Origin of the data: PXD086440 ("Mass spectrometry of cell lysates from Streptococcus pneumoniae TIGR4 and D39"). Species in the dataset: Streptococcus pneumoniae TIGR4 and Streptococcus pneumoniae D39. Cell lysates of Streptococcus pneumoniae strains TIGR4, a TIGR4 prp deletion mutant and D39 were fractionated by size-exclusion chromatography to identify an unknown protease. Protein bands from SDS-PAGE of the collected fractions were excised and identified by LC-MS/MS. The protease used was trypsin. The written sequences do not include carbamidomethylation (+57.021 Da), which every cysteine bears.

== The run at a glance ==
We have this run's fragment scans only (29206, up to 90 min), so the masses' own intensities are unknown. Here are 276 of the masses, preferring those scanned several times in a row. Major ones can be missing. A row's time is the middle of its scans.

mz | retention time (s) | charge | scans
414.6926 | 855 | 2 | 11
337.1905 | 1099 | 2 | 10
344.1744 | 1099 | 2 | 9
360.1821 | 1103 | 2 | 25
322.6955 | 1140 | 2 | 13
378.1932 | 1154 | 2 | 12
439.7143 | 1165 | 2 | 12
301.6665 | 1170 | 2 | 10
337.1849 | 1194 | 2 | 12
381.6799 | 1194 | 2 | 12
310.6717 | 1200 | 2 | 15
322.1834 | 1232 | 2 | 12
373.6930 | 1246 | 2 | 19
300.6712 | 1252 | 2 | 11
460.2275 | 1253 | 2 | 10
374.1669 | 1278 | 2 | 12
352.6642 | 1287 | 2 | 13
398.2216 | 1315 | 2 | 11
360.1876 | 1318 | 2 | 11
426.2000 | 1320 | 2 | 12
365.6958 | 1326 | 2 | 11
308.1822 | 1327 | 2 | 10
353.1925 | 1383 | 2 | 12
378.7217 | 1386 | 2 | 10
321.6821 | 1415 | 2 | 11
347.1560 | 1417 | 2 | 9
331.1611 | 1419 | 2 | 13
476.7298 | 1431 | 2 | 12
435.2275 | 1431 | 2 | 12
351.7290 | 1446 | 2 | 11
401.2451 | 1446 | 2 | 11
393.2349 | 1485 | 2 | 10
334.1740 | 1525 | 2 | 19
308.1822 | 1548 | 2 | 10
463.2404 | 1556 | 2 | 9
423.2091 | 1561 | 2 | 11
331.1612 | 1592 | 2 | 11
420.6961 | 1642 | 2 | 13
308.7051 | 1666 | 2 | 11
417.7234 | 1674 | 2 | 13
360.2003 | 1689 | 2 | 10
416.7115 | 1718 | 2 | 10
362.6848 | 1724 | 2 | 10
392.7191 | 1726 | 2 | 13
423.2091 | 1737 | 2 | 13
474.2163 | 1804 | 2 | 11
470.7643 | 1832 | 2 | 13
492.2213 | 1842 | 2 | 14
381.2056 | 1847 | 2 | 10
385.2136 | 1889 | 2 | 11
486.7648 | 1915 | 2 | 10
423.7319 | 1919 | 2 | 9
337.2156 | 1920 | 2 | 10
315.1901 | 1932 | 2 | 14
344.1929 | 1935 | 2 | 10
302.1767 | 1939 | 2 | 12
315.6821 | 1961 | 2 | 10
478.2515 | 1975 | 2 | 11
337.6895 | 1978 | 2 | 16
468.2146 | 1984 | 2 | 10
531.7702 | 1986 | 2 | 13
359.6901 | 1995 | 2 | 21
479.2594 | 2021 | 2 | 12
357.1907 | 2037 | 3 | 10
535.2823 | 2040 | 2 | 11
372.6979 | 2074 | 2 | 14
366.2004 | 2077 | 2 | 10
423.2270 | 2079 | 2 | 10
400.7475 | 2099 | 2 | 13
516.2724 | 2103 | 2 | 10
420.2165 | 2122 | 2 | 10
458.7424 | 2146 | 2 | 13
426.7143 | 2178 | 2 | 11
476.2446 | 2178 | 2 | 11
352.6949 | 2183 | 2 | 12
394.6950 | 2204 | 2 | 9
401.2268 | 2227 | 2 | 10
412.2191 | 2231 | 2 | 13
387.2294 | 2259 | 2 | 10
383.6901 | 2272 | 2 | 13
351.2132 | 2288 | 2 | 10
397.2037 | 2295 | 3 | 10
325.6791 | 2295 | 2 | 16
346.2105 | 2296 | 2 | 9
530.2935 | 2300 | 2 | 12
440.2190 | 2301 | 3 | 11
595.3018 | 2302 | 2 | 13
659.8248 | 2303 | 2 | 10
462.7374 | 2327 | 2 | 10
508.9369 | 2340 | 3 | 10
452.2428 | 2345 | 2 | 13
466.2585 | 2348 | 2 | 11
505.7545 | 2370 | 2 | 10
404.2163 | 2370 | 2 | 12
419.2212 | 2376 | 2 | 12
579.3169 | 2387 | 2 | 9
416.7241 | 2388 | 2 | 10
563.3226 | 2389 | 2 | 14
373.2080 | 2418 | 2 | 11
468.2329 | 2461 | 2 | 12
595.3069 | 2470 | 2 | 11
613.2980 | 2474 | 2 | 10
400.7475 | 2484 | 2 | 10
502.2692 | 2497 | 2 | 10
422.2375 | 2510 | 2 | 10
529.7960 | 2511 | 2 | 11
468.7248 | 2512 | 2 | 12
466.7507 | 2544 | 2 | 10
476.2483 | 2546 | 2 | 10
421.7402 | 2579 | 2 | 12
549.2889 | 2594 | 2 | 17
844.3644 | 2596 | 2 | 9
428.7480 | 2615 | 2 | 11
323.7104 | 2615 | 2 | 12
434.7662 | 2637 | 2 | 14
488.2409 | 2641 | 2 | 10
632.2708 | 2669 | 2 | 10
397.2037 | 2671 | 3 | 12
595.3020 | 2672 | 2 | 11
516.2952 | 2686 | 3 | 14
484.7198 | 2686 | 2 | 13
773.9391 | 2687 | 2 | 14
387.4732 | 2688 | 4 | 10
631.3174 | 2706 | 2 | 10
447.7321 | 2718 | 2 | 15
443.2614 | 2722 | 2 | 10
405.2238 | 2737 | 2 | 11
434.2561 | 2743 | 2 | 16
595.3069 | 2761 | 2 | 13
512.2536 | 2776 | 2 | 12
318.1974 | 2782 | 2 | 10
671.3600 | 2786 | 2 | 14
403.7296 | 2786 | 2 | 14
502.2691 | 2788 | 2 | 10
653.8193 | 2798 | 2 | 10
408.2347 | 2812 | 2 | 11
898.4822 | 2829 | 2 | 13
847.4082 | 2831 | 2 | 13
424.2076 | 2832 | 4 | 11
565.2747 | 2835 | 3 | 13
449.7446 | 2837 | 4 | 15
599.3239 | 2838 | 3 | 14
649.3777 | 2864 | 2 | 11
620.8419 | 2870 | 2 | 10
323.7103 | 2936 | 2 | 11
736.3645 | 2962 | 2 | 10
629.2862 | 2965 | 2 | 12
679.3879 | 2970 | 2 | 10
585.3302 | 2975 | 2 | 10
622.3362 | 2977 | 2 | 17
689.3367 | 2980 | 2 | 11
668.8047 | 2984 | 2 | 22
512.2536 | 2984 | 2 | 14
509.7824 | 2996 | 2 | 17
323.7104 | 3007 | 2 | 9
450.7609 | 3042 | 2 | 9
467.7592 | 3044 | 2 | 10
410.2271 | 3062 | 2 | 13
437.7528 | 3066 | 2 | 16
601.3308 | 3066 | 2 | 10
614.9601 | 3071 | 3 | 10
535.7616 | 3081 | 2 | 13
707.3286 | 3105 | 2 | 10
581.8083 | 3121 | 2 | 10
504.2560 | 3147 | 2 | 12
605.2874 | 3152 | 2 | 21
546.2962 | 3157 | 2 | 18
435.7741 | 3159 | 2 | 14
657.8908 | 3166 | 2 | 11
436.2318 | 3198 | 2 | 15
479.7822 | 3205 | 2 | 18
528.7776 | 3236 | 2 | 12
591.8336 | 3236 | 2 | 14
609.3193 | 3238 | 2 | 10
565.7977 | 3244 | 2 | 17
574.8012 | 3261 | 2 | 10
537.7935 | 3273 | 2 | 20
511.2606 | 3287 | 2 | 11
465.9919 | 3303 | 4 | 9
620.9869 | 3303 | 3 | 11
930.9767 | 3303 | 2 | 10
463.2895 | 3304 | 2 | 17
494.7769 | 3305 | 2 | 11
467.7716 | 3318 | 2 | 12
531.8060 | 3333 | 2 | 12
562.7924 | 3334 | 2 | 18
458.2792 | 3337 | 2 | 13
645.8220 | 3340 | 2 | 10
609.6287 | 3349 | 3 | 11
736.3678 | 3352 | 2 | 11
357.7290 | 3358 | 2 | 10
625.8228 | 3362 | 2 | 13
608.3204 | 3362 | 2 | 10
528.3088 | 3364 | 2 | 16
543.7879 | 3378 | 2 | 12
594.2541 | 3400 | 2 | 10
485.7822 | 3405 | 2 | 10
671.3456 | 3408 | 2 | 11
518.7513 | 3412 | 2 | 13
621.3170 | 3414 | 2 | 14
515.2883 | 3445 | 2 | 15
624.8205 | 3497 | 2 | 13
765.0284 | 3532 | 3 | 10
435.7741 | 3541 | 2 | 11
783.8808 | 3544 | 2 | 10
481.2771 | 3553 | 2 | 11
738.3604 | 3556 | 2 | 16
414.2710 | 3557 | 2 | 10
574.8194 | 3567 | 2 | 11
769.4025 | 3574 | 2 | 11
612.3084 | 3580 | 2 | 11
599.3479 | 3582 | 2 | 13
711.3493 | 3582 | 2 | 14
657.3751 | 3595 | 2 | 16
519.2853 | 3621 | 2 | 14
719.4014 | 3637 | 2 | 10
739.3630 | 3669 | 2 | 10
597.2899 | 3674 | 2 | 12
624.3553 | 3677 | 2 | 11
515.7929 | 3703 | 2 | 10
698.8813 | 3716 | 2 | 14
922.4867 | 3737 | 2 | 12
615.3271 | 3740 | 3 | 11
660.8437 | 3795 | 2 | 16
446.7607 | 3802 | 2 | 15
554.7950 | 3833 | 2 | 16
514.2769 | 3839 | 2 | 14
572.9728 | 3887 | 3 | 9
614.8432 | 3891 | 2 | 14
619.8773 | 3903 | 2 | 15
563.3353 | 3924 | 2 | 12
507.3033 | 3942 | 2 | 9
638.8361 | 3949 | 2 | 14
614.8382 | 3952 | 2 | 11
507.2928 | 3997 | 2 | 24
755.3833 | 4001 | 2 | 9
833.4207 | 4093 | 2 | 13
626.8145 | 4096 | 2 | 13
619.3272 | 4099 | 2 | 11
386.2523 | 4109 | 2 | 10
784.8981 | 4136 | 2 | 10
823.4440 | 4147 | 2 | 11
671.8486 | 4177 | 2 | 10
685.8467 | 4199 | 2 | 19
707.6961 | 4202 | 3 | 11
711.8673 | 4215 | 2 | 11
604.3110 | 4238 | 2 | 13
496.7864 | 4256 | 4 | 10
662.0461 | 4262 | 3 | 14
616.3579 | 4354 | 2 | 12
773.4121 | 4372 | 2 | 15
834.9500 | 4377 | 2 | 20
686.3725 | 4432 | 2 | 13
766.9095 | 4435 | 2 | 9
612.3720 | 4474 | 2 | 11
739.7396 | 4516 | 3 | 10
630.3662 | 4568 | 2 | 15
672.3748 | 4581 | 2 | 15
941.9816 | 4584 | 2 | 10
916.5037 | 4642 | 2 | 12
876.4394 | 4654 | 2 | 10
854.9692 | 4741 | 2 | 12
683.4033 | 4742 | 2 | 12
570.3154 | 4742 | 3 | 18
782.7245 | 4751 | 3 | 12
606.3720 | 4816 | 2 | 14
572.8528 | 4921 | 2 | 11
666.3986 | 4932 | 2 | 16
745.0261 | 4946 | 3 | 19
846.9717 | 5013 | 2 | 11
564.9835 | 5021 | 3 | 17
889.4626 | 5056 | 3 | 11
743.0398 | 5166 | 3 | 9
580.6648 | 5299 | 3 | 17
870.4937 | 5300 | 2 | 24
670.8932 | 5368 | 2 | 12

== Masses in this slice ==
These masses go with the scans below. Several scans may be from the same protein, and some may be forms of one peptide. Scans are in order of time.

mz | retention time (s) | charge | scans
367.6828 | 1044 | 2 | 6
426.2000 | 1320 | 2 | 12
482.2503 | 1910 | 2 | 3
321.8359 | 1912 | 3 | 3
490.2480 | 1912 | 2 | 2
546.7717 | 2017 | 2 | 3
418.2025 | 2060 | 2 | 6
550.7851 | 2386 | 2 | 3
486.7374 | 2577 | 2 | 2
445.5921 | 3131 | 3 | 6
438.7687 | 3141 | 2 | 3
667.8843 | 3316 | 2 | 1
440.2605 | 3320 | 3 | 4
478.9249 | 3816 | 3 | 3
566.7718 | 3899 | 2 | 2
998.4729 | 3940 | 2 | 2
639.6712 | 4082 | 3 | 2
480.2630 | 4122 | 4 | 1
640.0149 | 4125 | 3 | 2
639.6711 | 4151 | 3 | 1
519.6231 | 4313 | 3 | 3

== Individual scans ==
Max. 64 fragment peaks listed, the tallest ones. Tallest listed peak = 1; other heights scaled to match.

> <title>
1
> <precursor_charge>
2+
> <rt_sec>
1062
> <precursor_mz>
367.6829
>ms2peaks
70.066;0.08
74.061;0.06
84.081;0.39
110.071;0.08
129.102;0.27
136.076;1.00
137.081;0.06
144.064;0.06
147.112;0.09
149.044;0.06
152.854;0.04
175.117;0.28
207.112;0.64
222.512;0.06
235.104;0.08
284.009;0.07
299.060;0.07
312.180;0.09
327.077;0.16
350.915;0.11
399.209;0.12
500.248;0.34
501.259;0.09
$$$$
Fragment ions: none
Rank 1: none found

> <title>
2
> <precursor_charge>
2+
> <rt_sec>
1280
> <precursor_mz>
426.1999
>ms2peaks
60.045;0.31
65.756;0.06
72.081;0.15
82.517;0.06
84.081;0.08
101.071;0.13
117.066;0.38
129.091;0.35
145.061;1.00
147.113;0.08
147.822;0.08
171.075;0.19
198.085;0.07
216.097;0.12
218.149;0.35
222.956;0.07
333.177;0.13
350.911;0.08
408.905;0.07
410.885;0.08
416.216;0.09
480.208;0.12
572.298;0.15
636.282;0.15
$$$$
Fragment ions:
y1	147.11
y2	218.15
y3	333.18
y4	480.21
b2	145.06
b3	216.10
y4-CH4SO	416.22
b3-H2O	198.09
a1	60.05
a2	117.07
immonium V	72.08
immonium K-NH3	84.08
Rank 1: SGAGVM(ox)DAK (almost certain, 99%)
Protein: Elongation factor Ts (tsf, Q04HW4)

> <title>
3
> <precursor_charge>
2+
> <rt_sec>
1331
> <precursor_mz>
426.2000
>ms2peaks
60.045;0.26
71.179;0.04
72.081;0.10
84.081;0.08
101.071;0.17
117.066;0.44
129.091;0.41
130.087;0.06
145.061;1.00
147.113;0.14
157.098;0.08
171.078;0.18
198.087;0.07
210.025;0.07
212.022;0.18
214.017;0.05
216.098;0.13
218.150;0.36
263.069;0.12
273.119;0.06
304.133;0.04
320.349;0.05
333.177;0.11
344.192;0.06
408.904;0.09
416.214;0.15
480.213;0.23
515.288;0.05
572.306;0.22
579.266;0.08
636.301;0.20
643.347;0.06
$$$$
Same precursor as scan 2. The peaks in common include that scan's b2, b3, y1, y2, y3 and y4.
Fragment ions:
y1	147.11
y2	218.15
y3	333.18
y4	480.21
y6	636.30
b2	145.06
b3	216.10
b4	273.12
y1-NH3	130.09
y4-CH4SO	416.21
y6-CH4SO	572.31
b3-H2O	198.09
a1	60.05
a2	117.07
internal-GV	157.10
internal-M(ox)D	263.07
internal-GVM(ox)	304.13
immonium V	72.08
immonium K-NH3	84.08
Rank 1: SGAGVM(ox)DAK (almost certain, 99%)
Protein: Elongation factor Ts (tsf, Q04HW4)

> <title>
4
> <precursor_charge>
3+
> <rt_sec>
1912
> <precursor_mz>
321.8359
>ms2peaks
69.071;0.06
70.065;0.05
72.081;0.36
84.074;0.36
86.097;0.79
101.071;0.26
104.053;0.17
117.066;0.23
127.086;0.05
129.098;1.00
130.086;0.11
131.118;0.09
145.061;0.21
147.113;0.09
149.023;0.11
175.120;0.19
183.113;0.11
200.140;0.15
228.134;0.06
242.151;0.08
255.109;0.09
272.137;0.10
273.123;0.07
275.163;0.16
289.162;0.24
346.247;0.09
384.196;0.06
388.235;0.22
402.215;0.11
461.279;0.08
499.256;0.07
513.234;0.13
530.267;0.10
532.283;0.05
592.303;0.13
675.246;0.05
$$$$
Compared with scan 3, the neutral mass is about 112.10 Da heavier. The peaks in common include that scan's b2, b4 and y1. Moved by the same mass: scan 3's y4 to 592.30 (y5 here).
Fragment ions:
y1	147.11
y3	346.25
y4	461.28
y5	592.30
b2	145.06
b4	273.12
y1-NH3	130.09
b4-H2O	255.11
a2	117.07
internal-AGV	228.13
immonium V	72.08
immonium M	104.05
Rank 1: SGAGVMDAKK (almost certain, 99%)
Protein: Elongation factor Ts (tsf, Q04HW4)

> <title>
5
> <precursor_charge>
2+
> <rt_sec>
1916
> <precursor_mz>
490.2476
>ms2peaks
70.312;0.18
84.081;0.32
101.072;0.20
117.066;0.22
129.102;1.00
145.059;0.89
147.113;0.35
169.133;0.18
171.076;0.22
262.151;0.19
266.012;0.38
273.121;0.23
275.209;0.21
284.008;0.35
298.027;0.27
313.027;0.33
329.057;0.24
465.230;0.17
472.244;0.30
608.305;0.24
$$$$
Relative to scan 4, this peptide measures about 15.99 Da heavier. Recurring here: that scan's b2, b4 and y1. Moved by the same mass: scan 4's y5 to 608.31.
Fragment ions:
y1	147.11
y2	275.21
y5	608.31
b2	145.06
b4	273.12
y1-H2O	129.10
a2	117.07
immonium K-NH3	84.08
Rank 1: SGAGVM(ox)DAKK (almost certain, 99%)
Protein: Elongation factor Ts (tsf, Q04HW4)

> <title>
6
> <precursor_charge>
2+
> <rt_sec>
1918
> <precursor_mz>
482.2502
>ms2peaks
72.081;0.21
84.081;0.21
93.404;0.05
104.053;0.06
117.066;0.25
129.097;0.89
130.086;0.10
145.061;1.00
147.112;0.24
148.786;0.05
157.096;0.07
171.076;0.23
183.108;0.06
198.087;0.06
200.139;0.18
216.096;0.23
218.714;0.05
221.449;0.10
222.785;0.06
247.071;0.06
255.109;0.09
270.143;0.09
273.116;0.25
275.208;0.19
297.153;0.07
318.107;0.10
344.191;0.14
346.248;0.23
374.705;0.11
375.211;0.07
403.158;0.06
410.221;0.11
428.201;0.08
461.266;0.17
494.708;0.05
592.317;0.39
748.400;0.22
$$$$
The same neutral mass as scan 4, at another charge and at about the same time. Recurring here: that scan's b2, b4, y1, y3 and y5.
Fragment ions:
y1	147.11
y2	275.21
y3	346.25
y4	461.27
y5	592.32
y7	748.40
y7^2	374.71
y8^2	410.22
b2	145.06
b3	216.10
b4	273.12
y1-NH3	130.09
b3-H2O	198.09
b4-H2O	255.11
a2	117.07
internal-GV	157.10
internal-AK	200.14
immonium V	72.08
immonium K-NH3	84.08
immonium M	104.05
Rank 1: SGAGVMDAKK (almost certain, 99%)
Protein: Elongation factor Ts (tsf, Q04HW4)

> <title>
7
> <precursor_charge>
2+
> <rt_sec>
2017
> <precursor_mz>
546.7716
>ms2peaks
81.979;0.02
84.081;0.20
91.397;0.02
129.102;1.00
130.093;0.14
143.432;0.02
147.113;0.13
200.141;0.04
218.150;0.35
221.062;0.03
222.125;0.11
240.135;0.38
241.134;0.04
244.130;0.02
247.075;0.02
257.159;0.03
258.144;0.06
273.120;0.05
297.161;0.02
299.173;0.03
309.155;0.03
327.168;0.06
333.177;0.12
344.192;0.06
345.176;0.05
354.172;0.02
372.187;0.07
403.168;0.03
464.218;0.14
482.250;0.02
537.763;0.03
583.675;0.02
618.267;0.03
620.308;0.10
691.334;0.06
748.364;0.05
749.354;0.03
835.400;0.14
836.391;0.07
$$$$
Compared with scan 3, the neutral mass is about 241.14 Da heavier. Recurring here: scan 3's y1, y2 and y3.
Fragment ions:
y1	147.11
y2	218.15
y3	333.18
y4	464.22
y6	620.31
y8	748.36
y9	835.40
y10^2	482.25
b2	258.14
b3	345.18
y1-H2O	129.10
y2-H2O	200.14
b2-H2O	240.14
b3-H2O	327.17
precursor-H2O^2	537.76
internal-MD	247.08
internal-SGAG	273.12
internal-KSGA	344.19
immonium K-NH3	84.08
Rank 1: EKSGAGVMDAK (almost certain, 99%)
Protein: Elongation factor Ts (tsf, Q04HW4)

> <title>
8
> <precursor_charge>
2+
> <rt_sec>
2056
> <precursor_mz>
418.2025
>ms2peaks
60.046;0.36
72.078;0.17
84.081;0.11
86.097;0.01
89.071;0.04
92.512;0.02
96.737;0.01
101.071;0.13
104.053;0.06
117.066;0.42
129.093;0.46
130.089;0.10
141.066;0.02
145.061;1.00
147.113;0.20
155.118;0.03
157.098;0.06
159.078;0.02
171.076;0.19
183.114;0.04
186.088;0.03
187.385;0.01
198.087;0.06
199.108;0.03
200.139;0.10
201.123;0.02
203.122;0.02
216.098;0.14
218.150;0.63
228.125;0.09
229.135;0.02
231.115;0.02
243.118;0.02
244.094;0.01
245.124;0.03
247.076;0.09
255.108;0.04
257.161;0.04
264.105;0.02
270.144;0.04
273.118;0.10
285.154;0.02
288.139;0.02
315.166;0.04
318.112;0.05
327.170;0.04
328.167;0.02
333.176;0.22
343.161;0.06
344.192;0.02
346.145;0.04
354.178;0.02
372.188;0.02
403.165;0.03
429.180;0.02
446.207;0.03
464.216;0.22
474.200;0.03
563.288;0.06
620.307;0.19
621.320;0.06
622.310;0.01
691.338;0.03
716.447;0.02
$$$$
Against scan 2, the neutral mass is about 15.99 Da lighter. Shared peaks include that scan's b2, b3, y1, y2 and y3. Shifted by that mass: scan 2's y4 to 464.22.
Fragment ions:
y1	147.11
y2	218.15
y3	333.18
y4	464.22
y5	563.29
y6	620.31
y7	691.34
b2	145.06
b3	216.10
b4	273.12
b5	372.19
y2-H2O	200.14
y2-NH3	201.12
y3-H2O	315.17
y4-H2O	446.21
b3-H2O	198.09
b4-H2O	255.11
b5-H2O	354.18
a1	60.05
a2	117.07
a4	245.12
a5	344.19
internal-GV	157.10
internal-GAG	186.09
internal-VM-CO	203.12
internal-VM	231.12
internal-MD	247.08
internal-GAGV	285.15
internal-GVM	288.14
internal-MDA	318.11
internal-VMD	346.15
internal-GVMD	403.17
immonium K-NH3	84.08
immonium M	104.05
Rank 1: SGAGVMDAK (almost certain, 99%)
Protein: Elongation factor Ts (tsf, Q04HW4)

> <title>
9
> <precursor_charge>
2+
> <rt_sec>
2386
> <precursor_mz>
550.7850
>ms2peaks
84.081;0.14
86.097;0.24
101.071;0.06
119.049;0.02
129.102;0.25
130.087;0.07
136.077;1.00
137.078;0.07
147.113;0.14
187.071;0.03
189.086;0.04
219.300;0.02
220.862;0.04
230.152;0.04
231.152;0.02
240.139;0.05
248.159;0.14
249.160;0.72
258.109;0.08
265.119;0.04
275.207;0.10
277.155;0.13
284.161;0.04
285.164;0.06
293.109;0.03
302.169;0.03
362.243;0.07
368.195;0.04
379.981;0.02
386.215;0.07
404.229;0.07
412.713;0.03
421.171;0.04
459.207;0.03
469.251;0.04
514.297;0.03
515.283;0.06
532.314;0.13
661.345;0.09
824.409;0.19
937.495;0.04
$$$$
Fragment ions:
y1	147.11
y2	275.21
y4	532.31
y5	661.35
y6	824.41
y6^2	412.71
y7	937.50
y7^2	469.25
b2	277.16
y1-H2O	129.10
y1-NH3	130.09
y4-H2O	514.30
y4-NH3	515.28
a2	249.16
internal-EQ	258.11
internal-YEQ	421.17
immonium K-NH3	84.08
immonium L/I	86.10
immonium Q	101.07
immonium Y	136.08
immonium Y 13C	137.08
Rank 1: YLYEQEKK (almost certain, 99%)
Protein: Uncharacterized protein (SPD_1928, A0A0H2ZMP5)

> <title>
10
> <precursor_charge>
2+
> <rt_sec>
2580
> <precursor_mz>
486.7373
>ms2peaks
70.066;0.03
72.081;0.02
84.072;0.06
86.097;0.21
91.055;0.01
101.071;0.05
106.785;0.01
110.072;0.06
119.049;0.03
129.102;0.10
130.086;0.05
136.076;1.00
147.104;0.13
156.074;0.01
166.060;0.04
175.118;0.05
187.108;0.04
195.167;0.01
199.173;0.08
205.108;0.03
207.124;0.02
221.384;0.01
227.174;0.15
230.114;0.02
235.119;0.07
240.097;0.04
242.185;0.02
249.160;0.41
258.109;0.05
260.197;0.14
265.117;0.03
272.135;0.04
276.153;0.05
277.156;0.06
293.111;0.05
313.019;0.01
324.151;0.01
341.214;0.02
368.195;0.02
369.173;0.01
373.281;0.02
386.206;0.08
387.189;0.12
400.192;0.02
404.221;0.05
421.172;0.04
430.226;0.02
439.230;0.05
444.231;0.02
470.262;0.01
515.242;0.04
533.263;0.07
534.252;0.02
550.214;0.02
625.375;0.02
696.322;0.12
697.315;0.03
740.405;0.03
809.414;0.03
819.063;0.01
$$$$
Against scan 9, the neutral mass is about 128.10 Da lighter. The peaks in common include that scan's b2. Shifted by that mass: that scan's y4 to 404.22 (y3 here), y6 to 696.32 (y5 here), y7 to 809.41 (y6 here).
Fragment ions:
y2	276.15
y3	404.22
y4	533.26
y5	696.32
y6	809.41
b2	277.16
b5	697.32
y1-H2O	129.10
y1-NH3	130.09
y3-H2O	386.21
y3-NH3	387.19
y4-H2O	515.24
a2	249.16
internal-EQ-CO	230.11
internal-EQ-H2O	240.10
internal-EQ	258.11
internal-YEQ	421.17
internal-YEQE	550.21
immonium L/I	86.10
immonium Q	101.07
immonium Y	136.08
Rank 1: YLYEQEK (almost certain, 99%)
Protein: Uncharacterized protein (SPD_1928, A0A0H2ZMP5)

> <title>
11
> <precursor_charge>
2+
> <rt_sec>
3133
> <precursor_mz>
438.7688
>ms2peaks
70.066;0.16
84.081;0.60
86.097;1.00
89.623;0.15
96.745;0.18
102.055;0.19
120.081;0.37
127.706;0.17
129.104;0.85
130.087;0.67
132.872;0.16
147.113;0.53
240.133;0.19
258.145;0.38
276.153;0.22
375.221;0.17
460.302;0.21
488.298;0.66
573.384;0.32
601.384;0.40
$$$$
Fragment ions:
y1	147.11
y2	276.15
b4	488.30
b5	601.38
y1-H2O	129.10
y1-NH3	130.09
y2-H2O	258.15
a4	460.30
a5	573.38
immonium K-NH3	84.08
immonium L/I	86.10
immonium E	102.06
immonium F	120.08
Rank 1: RFALIEK (almost certain, 99%)
Protein: Elongation factor Ts (tsf, Q04HW4)

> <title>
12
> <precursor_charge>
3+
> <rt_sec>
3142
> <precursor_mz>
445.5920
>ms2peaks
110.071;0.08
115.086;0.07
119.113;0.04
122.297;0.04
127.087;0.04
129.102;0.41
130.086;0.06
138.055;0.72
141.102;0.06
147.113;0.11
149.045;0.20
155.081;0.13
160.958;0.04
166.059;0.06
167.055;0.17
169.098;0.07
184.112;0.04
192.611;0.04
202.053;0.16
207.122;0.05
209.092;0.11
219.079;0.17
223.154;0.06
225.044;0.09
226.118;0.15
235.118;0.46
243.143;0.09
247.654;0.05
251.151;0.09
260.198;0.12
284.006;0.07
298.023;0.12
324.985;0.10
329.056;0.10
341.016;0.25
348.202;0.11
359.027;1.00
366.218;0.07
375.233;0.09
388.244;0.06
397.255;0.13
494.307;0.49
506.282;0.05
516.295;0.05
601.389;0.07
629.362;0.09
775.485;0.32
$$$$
Fragment ions:
y1	147.11
y2	260.20
y3	397.26
y4	494.31
y4^2	247.65
y7	775.49
y7^2	388.24
b2	219.08
y1-H2O	129.10
y1-NH3	130.09
b2-CH4SO	155.08
internal-LPH	348.20
internal-PALPH	516.30
immonium H	110.07
Rank 1: AM(ox)VNKPALPHLK (almost certain, 99%)
Protein: Elongation factor Ts (tsf, Q04HW4)

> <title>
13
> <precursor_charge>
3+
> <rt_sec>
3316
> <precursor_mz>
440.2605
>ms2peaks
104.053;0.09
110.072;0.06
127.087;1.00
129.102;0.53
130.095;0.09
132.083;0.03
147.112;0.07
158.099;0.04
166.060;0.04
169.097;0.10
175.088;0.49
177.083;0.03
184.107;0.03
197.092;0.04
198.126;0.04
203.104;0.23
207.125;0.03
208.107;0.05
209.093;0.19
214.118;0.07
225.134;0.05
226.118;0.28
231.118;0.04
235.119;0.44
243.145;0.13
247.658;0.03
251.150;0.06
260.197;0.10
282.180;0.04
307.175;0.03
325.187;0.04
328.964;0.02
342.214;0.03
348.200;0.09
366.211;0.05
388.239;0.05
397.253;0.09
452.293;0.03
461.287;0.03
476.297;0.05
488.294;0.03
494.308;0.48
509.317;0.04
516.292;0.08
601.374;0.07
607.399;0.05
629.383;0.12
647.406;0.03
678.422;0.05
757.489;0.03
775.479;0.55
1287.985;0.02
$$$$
Relative to scan 12, this peptide measures about 15.99 Da lighter. The peaks in common include scan 12's y1, y2, y3, y4, y4^2, y7 and y7^2.
Fragment ions:
y1	147.11
y2	260.20
y3	397.25
y4	494.31
y4^2	247.66
y5	607.40
y6	678.42
y7	775.48
y7^2	388.24
y8^2	452.29
y9^2	509.32
y1-H2O	129.10
y4-H2O	476.30
a2	175.09
internal-PAL	282.18
internal-VNK	342.21
internal-LPH	348.20
internal-LPHL	461.29
internal-PALPH	516.29
immonium M	104.05
immonium H	110.07
Rank 1: AMVNKPALPHLK (almost certain, 99%)
Protein: Elongation factor Ts (tsf, Q04HW4)

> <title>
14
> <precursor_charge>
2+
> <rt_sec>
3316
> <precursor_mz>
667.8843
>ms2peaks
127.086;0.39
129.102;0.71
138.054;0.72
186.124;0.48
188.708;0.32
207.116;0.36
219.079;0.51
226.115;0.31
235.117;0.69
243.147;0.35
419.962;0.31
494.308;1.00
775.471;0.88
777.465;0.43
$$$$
The same neutral mass as scan 12, at another charge, but 3 min later. The peaks in common include scan 12's b2, y4 and y7.
Fragment ions:
y4	494.31
y7	775.47
b2	219.08
y1-H2O	129.10
b8-CH4SO	777.47
Rank 1: AM(ox)VNKPALPHLK (highly likely, 90%)
Protein: Elongation factor Ts (tsf, Q04HW4)

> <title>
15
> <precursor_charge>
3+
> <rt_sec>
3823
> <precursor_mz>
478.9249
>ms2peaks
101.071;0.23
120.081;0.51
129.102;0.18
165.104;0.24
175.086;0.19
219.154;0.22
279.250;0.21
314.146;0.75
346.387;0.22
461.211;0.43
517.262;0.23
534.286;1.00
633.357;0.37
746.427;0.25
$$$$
Fragment ions:
y5	534.29
y6	633.36
y7	746.43
b3	314.15
b4	461.21
y1-H2O	129.10
y5-NH3	517.26
immonium Q	101.07
immonium F	120.08
Rank 1: NAQFVELVNTTAK (highly likely, 90%)
Protein: Elongation factor Ts (tsf, Q04HW4)

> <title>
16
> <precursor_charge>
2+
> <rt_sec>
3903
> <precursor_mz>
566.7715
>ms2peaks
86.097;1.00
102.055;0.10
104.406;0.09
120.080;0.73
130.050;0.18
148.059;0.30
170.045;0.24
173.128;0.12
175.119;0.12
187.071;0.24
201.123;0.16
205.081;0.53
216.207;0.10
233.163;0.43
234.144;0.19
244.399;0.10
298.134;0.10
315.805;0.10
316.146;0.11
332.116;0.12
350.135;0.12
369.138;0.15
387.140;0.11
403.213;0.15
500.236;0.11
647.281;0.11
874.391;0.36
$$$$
Fragment ions:
y1	148.06
y2	205.08
b4	500.24
y1-H2O	130.05
y2-H2O	187.07
b3-H2O	369.14
a1	102.06
internal-SL-CO	173.13
internal-SL	201.12
immonium L/I	86.10
Rank 1: EEQLDSLIGE (highly likely, 90%)
Protein: Uncharacterized protein (SPD_1928, A0A0H2ZMP5)

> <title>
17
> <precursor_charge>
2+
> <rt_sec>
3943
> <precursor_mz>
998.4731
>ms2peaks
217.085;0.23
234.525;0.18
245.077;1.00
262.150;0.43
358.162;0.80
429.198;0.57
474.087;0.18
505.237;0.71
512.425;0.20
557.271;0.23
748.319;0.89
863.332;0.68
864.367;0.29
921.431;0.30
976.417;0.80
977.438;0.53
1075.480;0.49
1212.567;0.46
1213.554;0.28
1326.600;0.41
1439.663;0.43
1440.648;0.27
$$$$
Fragment ions:
y2	262.15
y4	505.24
y6	748.32
y7	863.33
y8	976.42
y9	1075.48
y10	1212.57
y11	1326.60
y12	1439.66
b2	245.08
b3	358.16
b4	429.20
b8	921.43
a2	217.09
Rank 1: DELAQLNHVIDQDNESR (almost certain, 99%)
Protein: Elongation factor Ts (tsf, Q04HW4)

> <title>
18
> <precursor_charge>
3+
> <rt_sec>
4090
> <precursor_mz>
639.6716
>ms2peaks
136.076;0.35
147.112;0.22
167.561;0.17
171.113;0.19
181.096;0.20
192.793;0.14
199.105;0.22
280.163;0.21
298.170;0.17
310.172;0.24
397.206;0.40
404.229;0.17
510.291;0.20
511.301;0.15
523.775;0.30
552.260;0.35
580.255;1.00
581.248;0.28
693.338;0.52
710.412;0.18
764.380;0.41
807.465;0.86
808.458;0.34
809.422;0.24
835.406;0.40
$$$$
Fragment ions:
y1	147.11
y2	310.17
y3	397.21
y3^2	199.11
y4	510.29
y6	710.41
y7	807.47
y7^2	404.23
b5	580.26
b6	693.34
b7	764.38
b8	835.41
a5	552.26
immonium Y	136.08
Rank 1: (pyro)-QLSMHIAAM(ox)KPTVLSYK (about even, 50%); (pyro)-QISMHIAAM(ox)KPTVLSYK (about even, 50%)
The I/L forms fit the peaks equally well.
Protein: Elongation factor Ts (tsf, Q04HW4)

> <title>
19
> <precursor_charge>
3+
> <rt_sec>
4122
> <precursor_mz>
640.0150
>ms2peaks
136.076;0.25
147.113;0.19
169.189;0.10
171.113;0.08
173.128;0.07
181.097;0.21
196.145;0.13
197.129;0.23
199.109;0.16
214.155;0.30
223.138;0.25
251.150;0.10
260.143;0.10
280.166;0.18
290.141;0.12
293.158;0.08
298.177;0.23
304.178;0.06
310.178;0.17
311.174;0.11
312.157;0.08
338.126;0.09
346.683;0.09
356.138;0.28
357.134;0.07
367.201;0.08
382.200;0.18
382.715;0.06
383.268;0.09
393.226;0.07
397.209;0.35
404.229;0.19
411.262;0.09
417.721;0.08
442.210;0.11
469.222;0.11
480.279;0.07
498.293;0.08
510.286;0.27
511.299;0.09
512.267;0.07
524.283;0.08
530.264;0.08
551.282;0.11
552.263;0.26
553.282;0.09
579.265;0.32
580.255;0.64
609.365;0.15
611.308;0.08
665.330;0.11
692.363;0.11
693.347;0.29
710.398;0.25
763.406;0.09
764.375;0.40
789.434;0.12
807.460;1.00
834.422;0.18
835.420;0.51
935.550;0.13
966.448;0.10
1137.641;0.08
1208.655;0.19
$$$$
Fragment ions:
y1	147.11
y2	310.18
y3	397.21
y3^2	199.11
y4	510.29
y5	609.37
y6	710.40
y7	807.46
y7^2	404.23
y8	935.55
y10	1137.64
y11	1208.66
b3-H2O	311.17
b3-NH3	312.16
b4-H2O	442.21
b5-H2O	579.27
b5-NH3	580.26
b5-H2O^2	290.14
b6-H2O	692.36
b6-NH3	693.35
b6-H2O^2	346.68
b7-H2O	763.41
b7-NH3	764.38
b7-H2O^2	382.20
b8-H2O	834.42
b8-NH3	835.42
b8-H2O^2	417.72
b9-NH3	966.45
a2	214.16
internal-HI	251.15
internal-MK	260.14
internal-PTV-H2O	280.17
internal-PTV	298.18
internal-SMH-H2O	338.13
internal-SMH	356.14
internal-HIAA	393.23
internal-PTVL	411.26
internal-LSMH	469.22
internal-PTVLS	498.29
immonium Y	136.08
Rank 1: QLSMHIAAMKPTVLSYK (about even, 50%); QISMHIAAMKPTVLSYK (about even, 50%)
The I/L forms fit the peaks equally well.
Protein: Elongation factor Ts (tsf, Q04HW4)

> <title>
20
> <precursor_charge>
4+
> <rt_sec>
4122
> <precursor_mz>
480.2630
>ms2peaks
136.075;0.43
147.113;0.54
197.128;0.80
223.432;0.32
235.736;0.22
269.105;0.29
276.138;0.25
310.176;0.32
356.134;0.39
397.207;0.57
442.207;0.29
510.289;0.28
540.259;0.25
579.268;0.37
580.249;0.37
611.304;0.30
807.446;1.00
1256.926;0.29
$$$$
Fragment ions:
y1	147.11
y2	310.18
y3	397.21
y4	510.29
y7	807.45
b4-H2O	442.21
b5-H2O	579.27
b5-NH3	580.25
internal-MH	269.11
immonium Y	136.08
Rank 1: QLSMHIAAMKPTVLSYK (about even, 45%); QISMHIAAMKPTVLSYK (about even, 45%)
The I/L forms fit the peaks equally well.
Protein: Elongation factor Ts (tsf, Q04HW4)

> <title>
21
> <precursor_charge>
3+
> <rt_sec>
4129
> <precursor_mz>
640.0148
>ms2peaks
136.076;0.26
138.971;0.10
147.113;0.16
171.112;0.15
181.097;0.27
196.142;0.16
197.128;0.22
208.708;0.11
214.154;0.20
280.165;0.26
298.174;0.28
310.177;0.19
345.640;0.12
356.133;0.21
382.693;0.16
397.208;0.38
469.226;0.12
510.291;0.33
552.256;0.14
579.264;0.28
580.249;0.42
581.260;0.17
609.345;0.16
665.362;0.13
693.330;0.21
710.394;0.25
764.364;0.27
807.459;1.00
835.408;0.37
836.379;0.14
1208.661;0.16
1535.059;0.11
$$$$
Fragment ions:
y1	147.11
y2	310.18
y3	397.21
y4	510.29
y7	807.46
y11	1208.66
b5-H2O	579.26
b5-NH3	580.25
b6-NH3	693.33
b7-NH3	764.36
b7-NH3^2	382.69
b8-NH3	835.41
a2	214.15
internal-PTV-H2O	280.17
internal-PTV	298.17
internal-LSMH	469.23
immonium Y	136.08
Rank 1: QLSMHIAAMKPTVLSYK (about even, 45%); QISMHIAAMKPTVLSYK (about even, 45%)
The I/L forms fit the peaks equally well.
Protein: Elongation factor Ts (tsf, Q04HW4)

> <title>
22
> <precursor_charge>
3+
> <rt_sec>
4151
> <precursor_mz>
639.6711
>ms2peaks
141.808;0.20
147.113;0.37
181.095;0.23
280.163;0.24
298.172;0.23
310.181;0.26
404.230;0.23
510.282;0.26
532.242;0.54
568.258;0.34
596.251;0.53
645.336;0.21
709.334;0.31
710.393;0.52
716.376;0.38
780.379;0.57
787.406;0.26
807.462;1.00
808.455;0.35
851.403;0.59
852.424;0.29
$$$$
Fragment ions:
y1	147.11
y2	310.18
y4	510.28
y7	807.46
y7^2	404.23
b5	596.25
b6	709.33
b7	780.38
b8	851.40
b6-CH4SO	645.34
b7-CH4SO	716.38
b8-CH4SO	787.41
a5	568.26
Rank 1: (pyro)-QLSM(ox)HIAAMKPTVLSYK (about even, 50%); (pyro)-QISM(ox)HIAAMKPTVLSYK (about even, 50%)
The I/L forms fit the peaks equally well.
Protein: Elongation factor Ts (tsf, Q04HW4)

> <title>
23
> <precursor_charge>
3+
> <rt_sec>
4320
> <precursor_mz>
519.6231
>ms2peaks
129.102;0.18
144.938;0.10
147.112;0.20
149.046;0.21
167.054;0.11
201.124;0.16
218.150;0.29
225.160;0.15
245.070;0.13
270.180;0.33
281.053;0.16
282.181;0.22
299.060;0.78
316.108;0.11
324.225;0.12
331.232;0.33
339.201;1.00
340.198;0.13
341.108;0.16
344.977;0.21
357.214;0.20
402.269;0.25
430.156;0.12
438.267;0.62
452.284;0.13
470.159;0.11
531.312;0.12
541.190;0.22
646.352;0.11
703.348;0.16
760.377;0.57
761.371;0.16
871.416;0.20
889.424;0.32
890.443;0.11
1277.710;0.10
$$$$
Fragment ions:
y1	147.11
y2	218.15
y3	331.23
y4	402.27
y5	531.31
y8	760.38
y9	889.42
b3	270.18
y1-H2O	129.10
y2-NH3	201.12
y9-H2O	871.42
b5-H2O	452.28
internal-GVIS	357.21
Rank 1: IGVISVVEGGDEALAK (almost certain, 99%)
Protein: Elongation factor Ts (tsf, Q04HW4)

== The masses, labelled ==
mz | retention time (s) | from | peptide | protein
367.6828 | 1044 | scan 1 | no label | -
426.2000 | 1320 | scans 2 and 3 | SGAGVM(ox)DAK | tsf
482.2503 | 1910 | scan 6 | SGAGVMDAKK | tsf
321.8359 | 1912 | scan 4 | SGAGVMDAKK | tsf
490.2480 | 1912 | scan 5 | SGAGVM(ox)DAKK | tsf
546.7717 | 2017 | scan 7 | EKSGAGVMDAK | tsf
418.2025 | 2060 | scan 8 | SGAGVMDAK | tsf
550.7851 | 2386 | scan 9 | YLYEQEKK | Uncharacterized protein (A0A0H2ZMP5)
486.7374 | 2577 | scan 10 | YLYEQEK | Uncharacterized protein (A0A0H2ZMP5)
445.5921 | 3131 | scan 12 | AM(ox)VNKPALPHLK | tsf
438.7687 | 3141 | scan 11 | RFALIEK | tsf
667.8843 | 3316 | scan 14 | AM(ox)VNKPALPHLK | tsf
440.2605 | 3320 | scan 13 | AMVNKPALPHLK | tsf
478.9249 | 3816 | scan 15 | NAQFVELVNTTAK | tsf
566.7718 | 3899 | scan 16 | EEQLDSLIGE | Uncharacterized protein (A0A0H2ZMP5)
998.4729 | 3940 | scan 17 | DELAQLNHVIDQDNESR | tsf
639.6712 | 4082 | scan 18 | (pyro)-QLSMHIAAM(ox)KPTVLSYK (I or L uncertain) | tsf
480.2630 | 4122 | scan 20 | QLSMHIAAMKPTVLSYK (I or L uncertain) | tsf
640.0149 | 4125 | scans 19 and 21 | QLSMHIAAMKPTVLSYK (I or L uncertain) | tsf
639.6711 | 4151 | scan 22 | (pyro)-QLSM(ox)HIAAMKPTVLSYK (I or L uncertain) | tsf
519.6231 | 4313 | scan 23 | IGVISVVEGGDEALAK | tsf

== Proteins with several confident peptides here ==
- Scans 2, 3, 4, 5, 6, 7, 8, 11, 12, 13, 14, 15, 17, 18, 19, 20, 21, 22 and 23: 9 peptides of Elongation factor Ts (tsf, Q04HW4). These scans cover residues 14-25, 86-98, 141-147, 163-195 and 204-232 of its 346 residues.
- Scans 9, 10 and 16: 3 peptides of Uncharacterized protein (SPD_1928, A0A0H2ZMP5). These scans cover residues 86-103 of its 103 residues.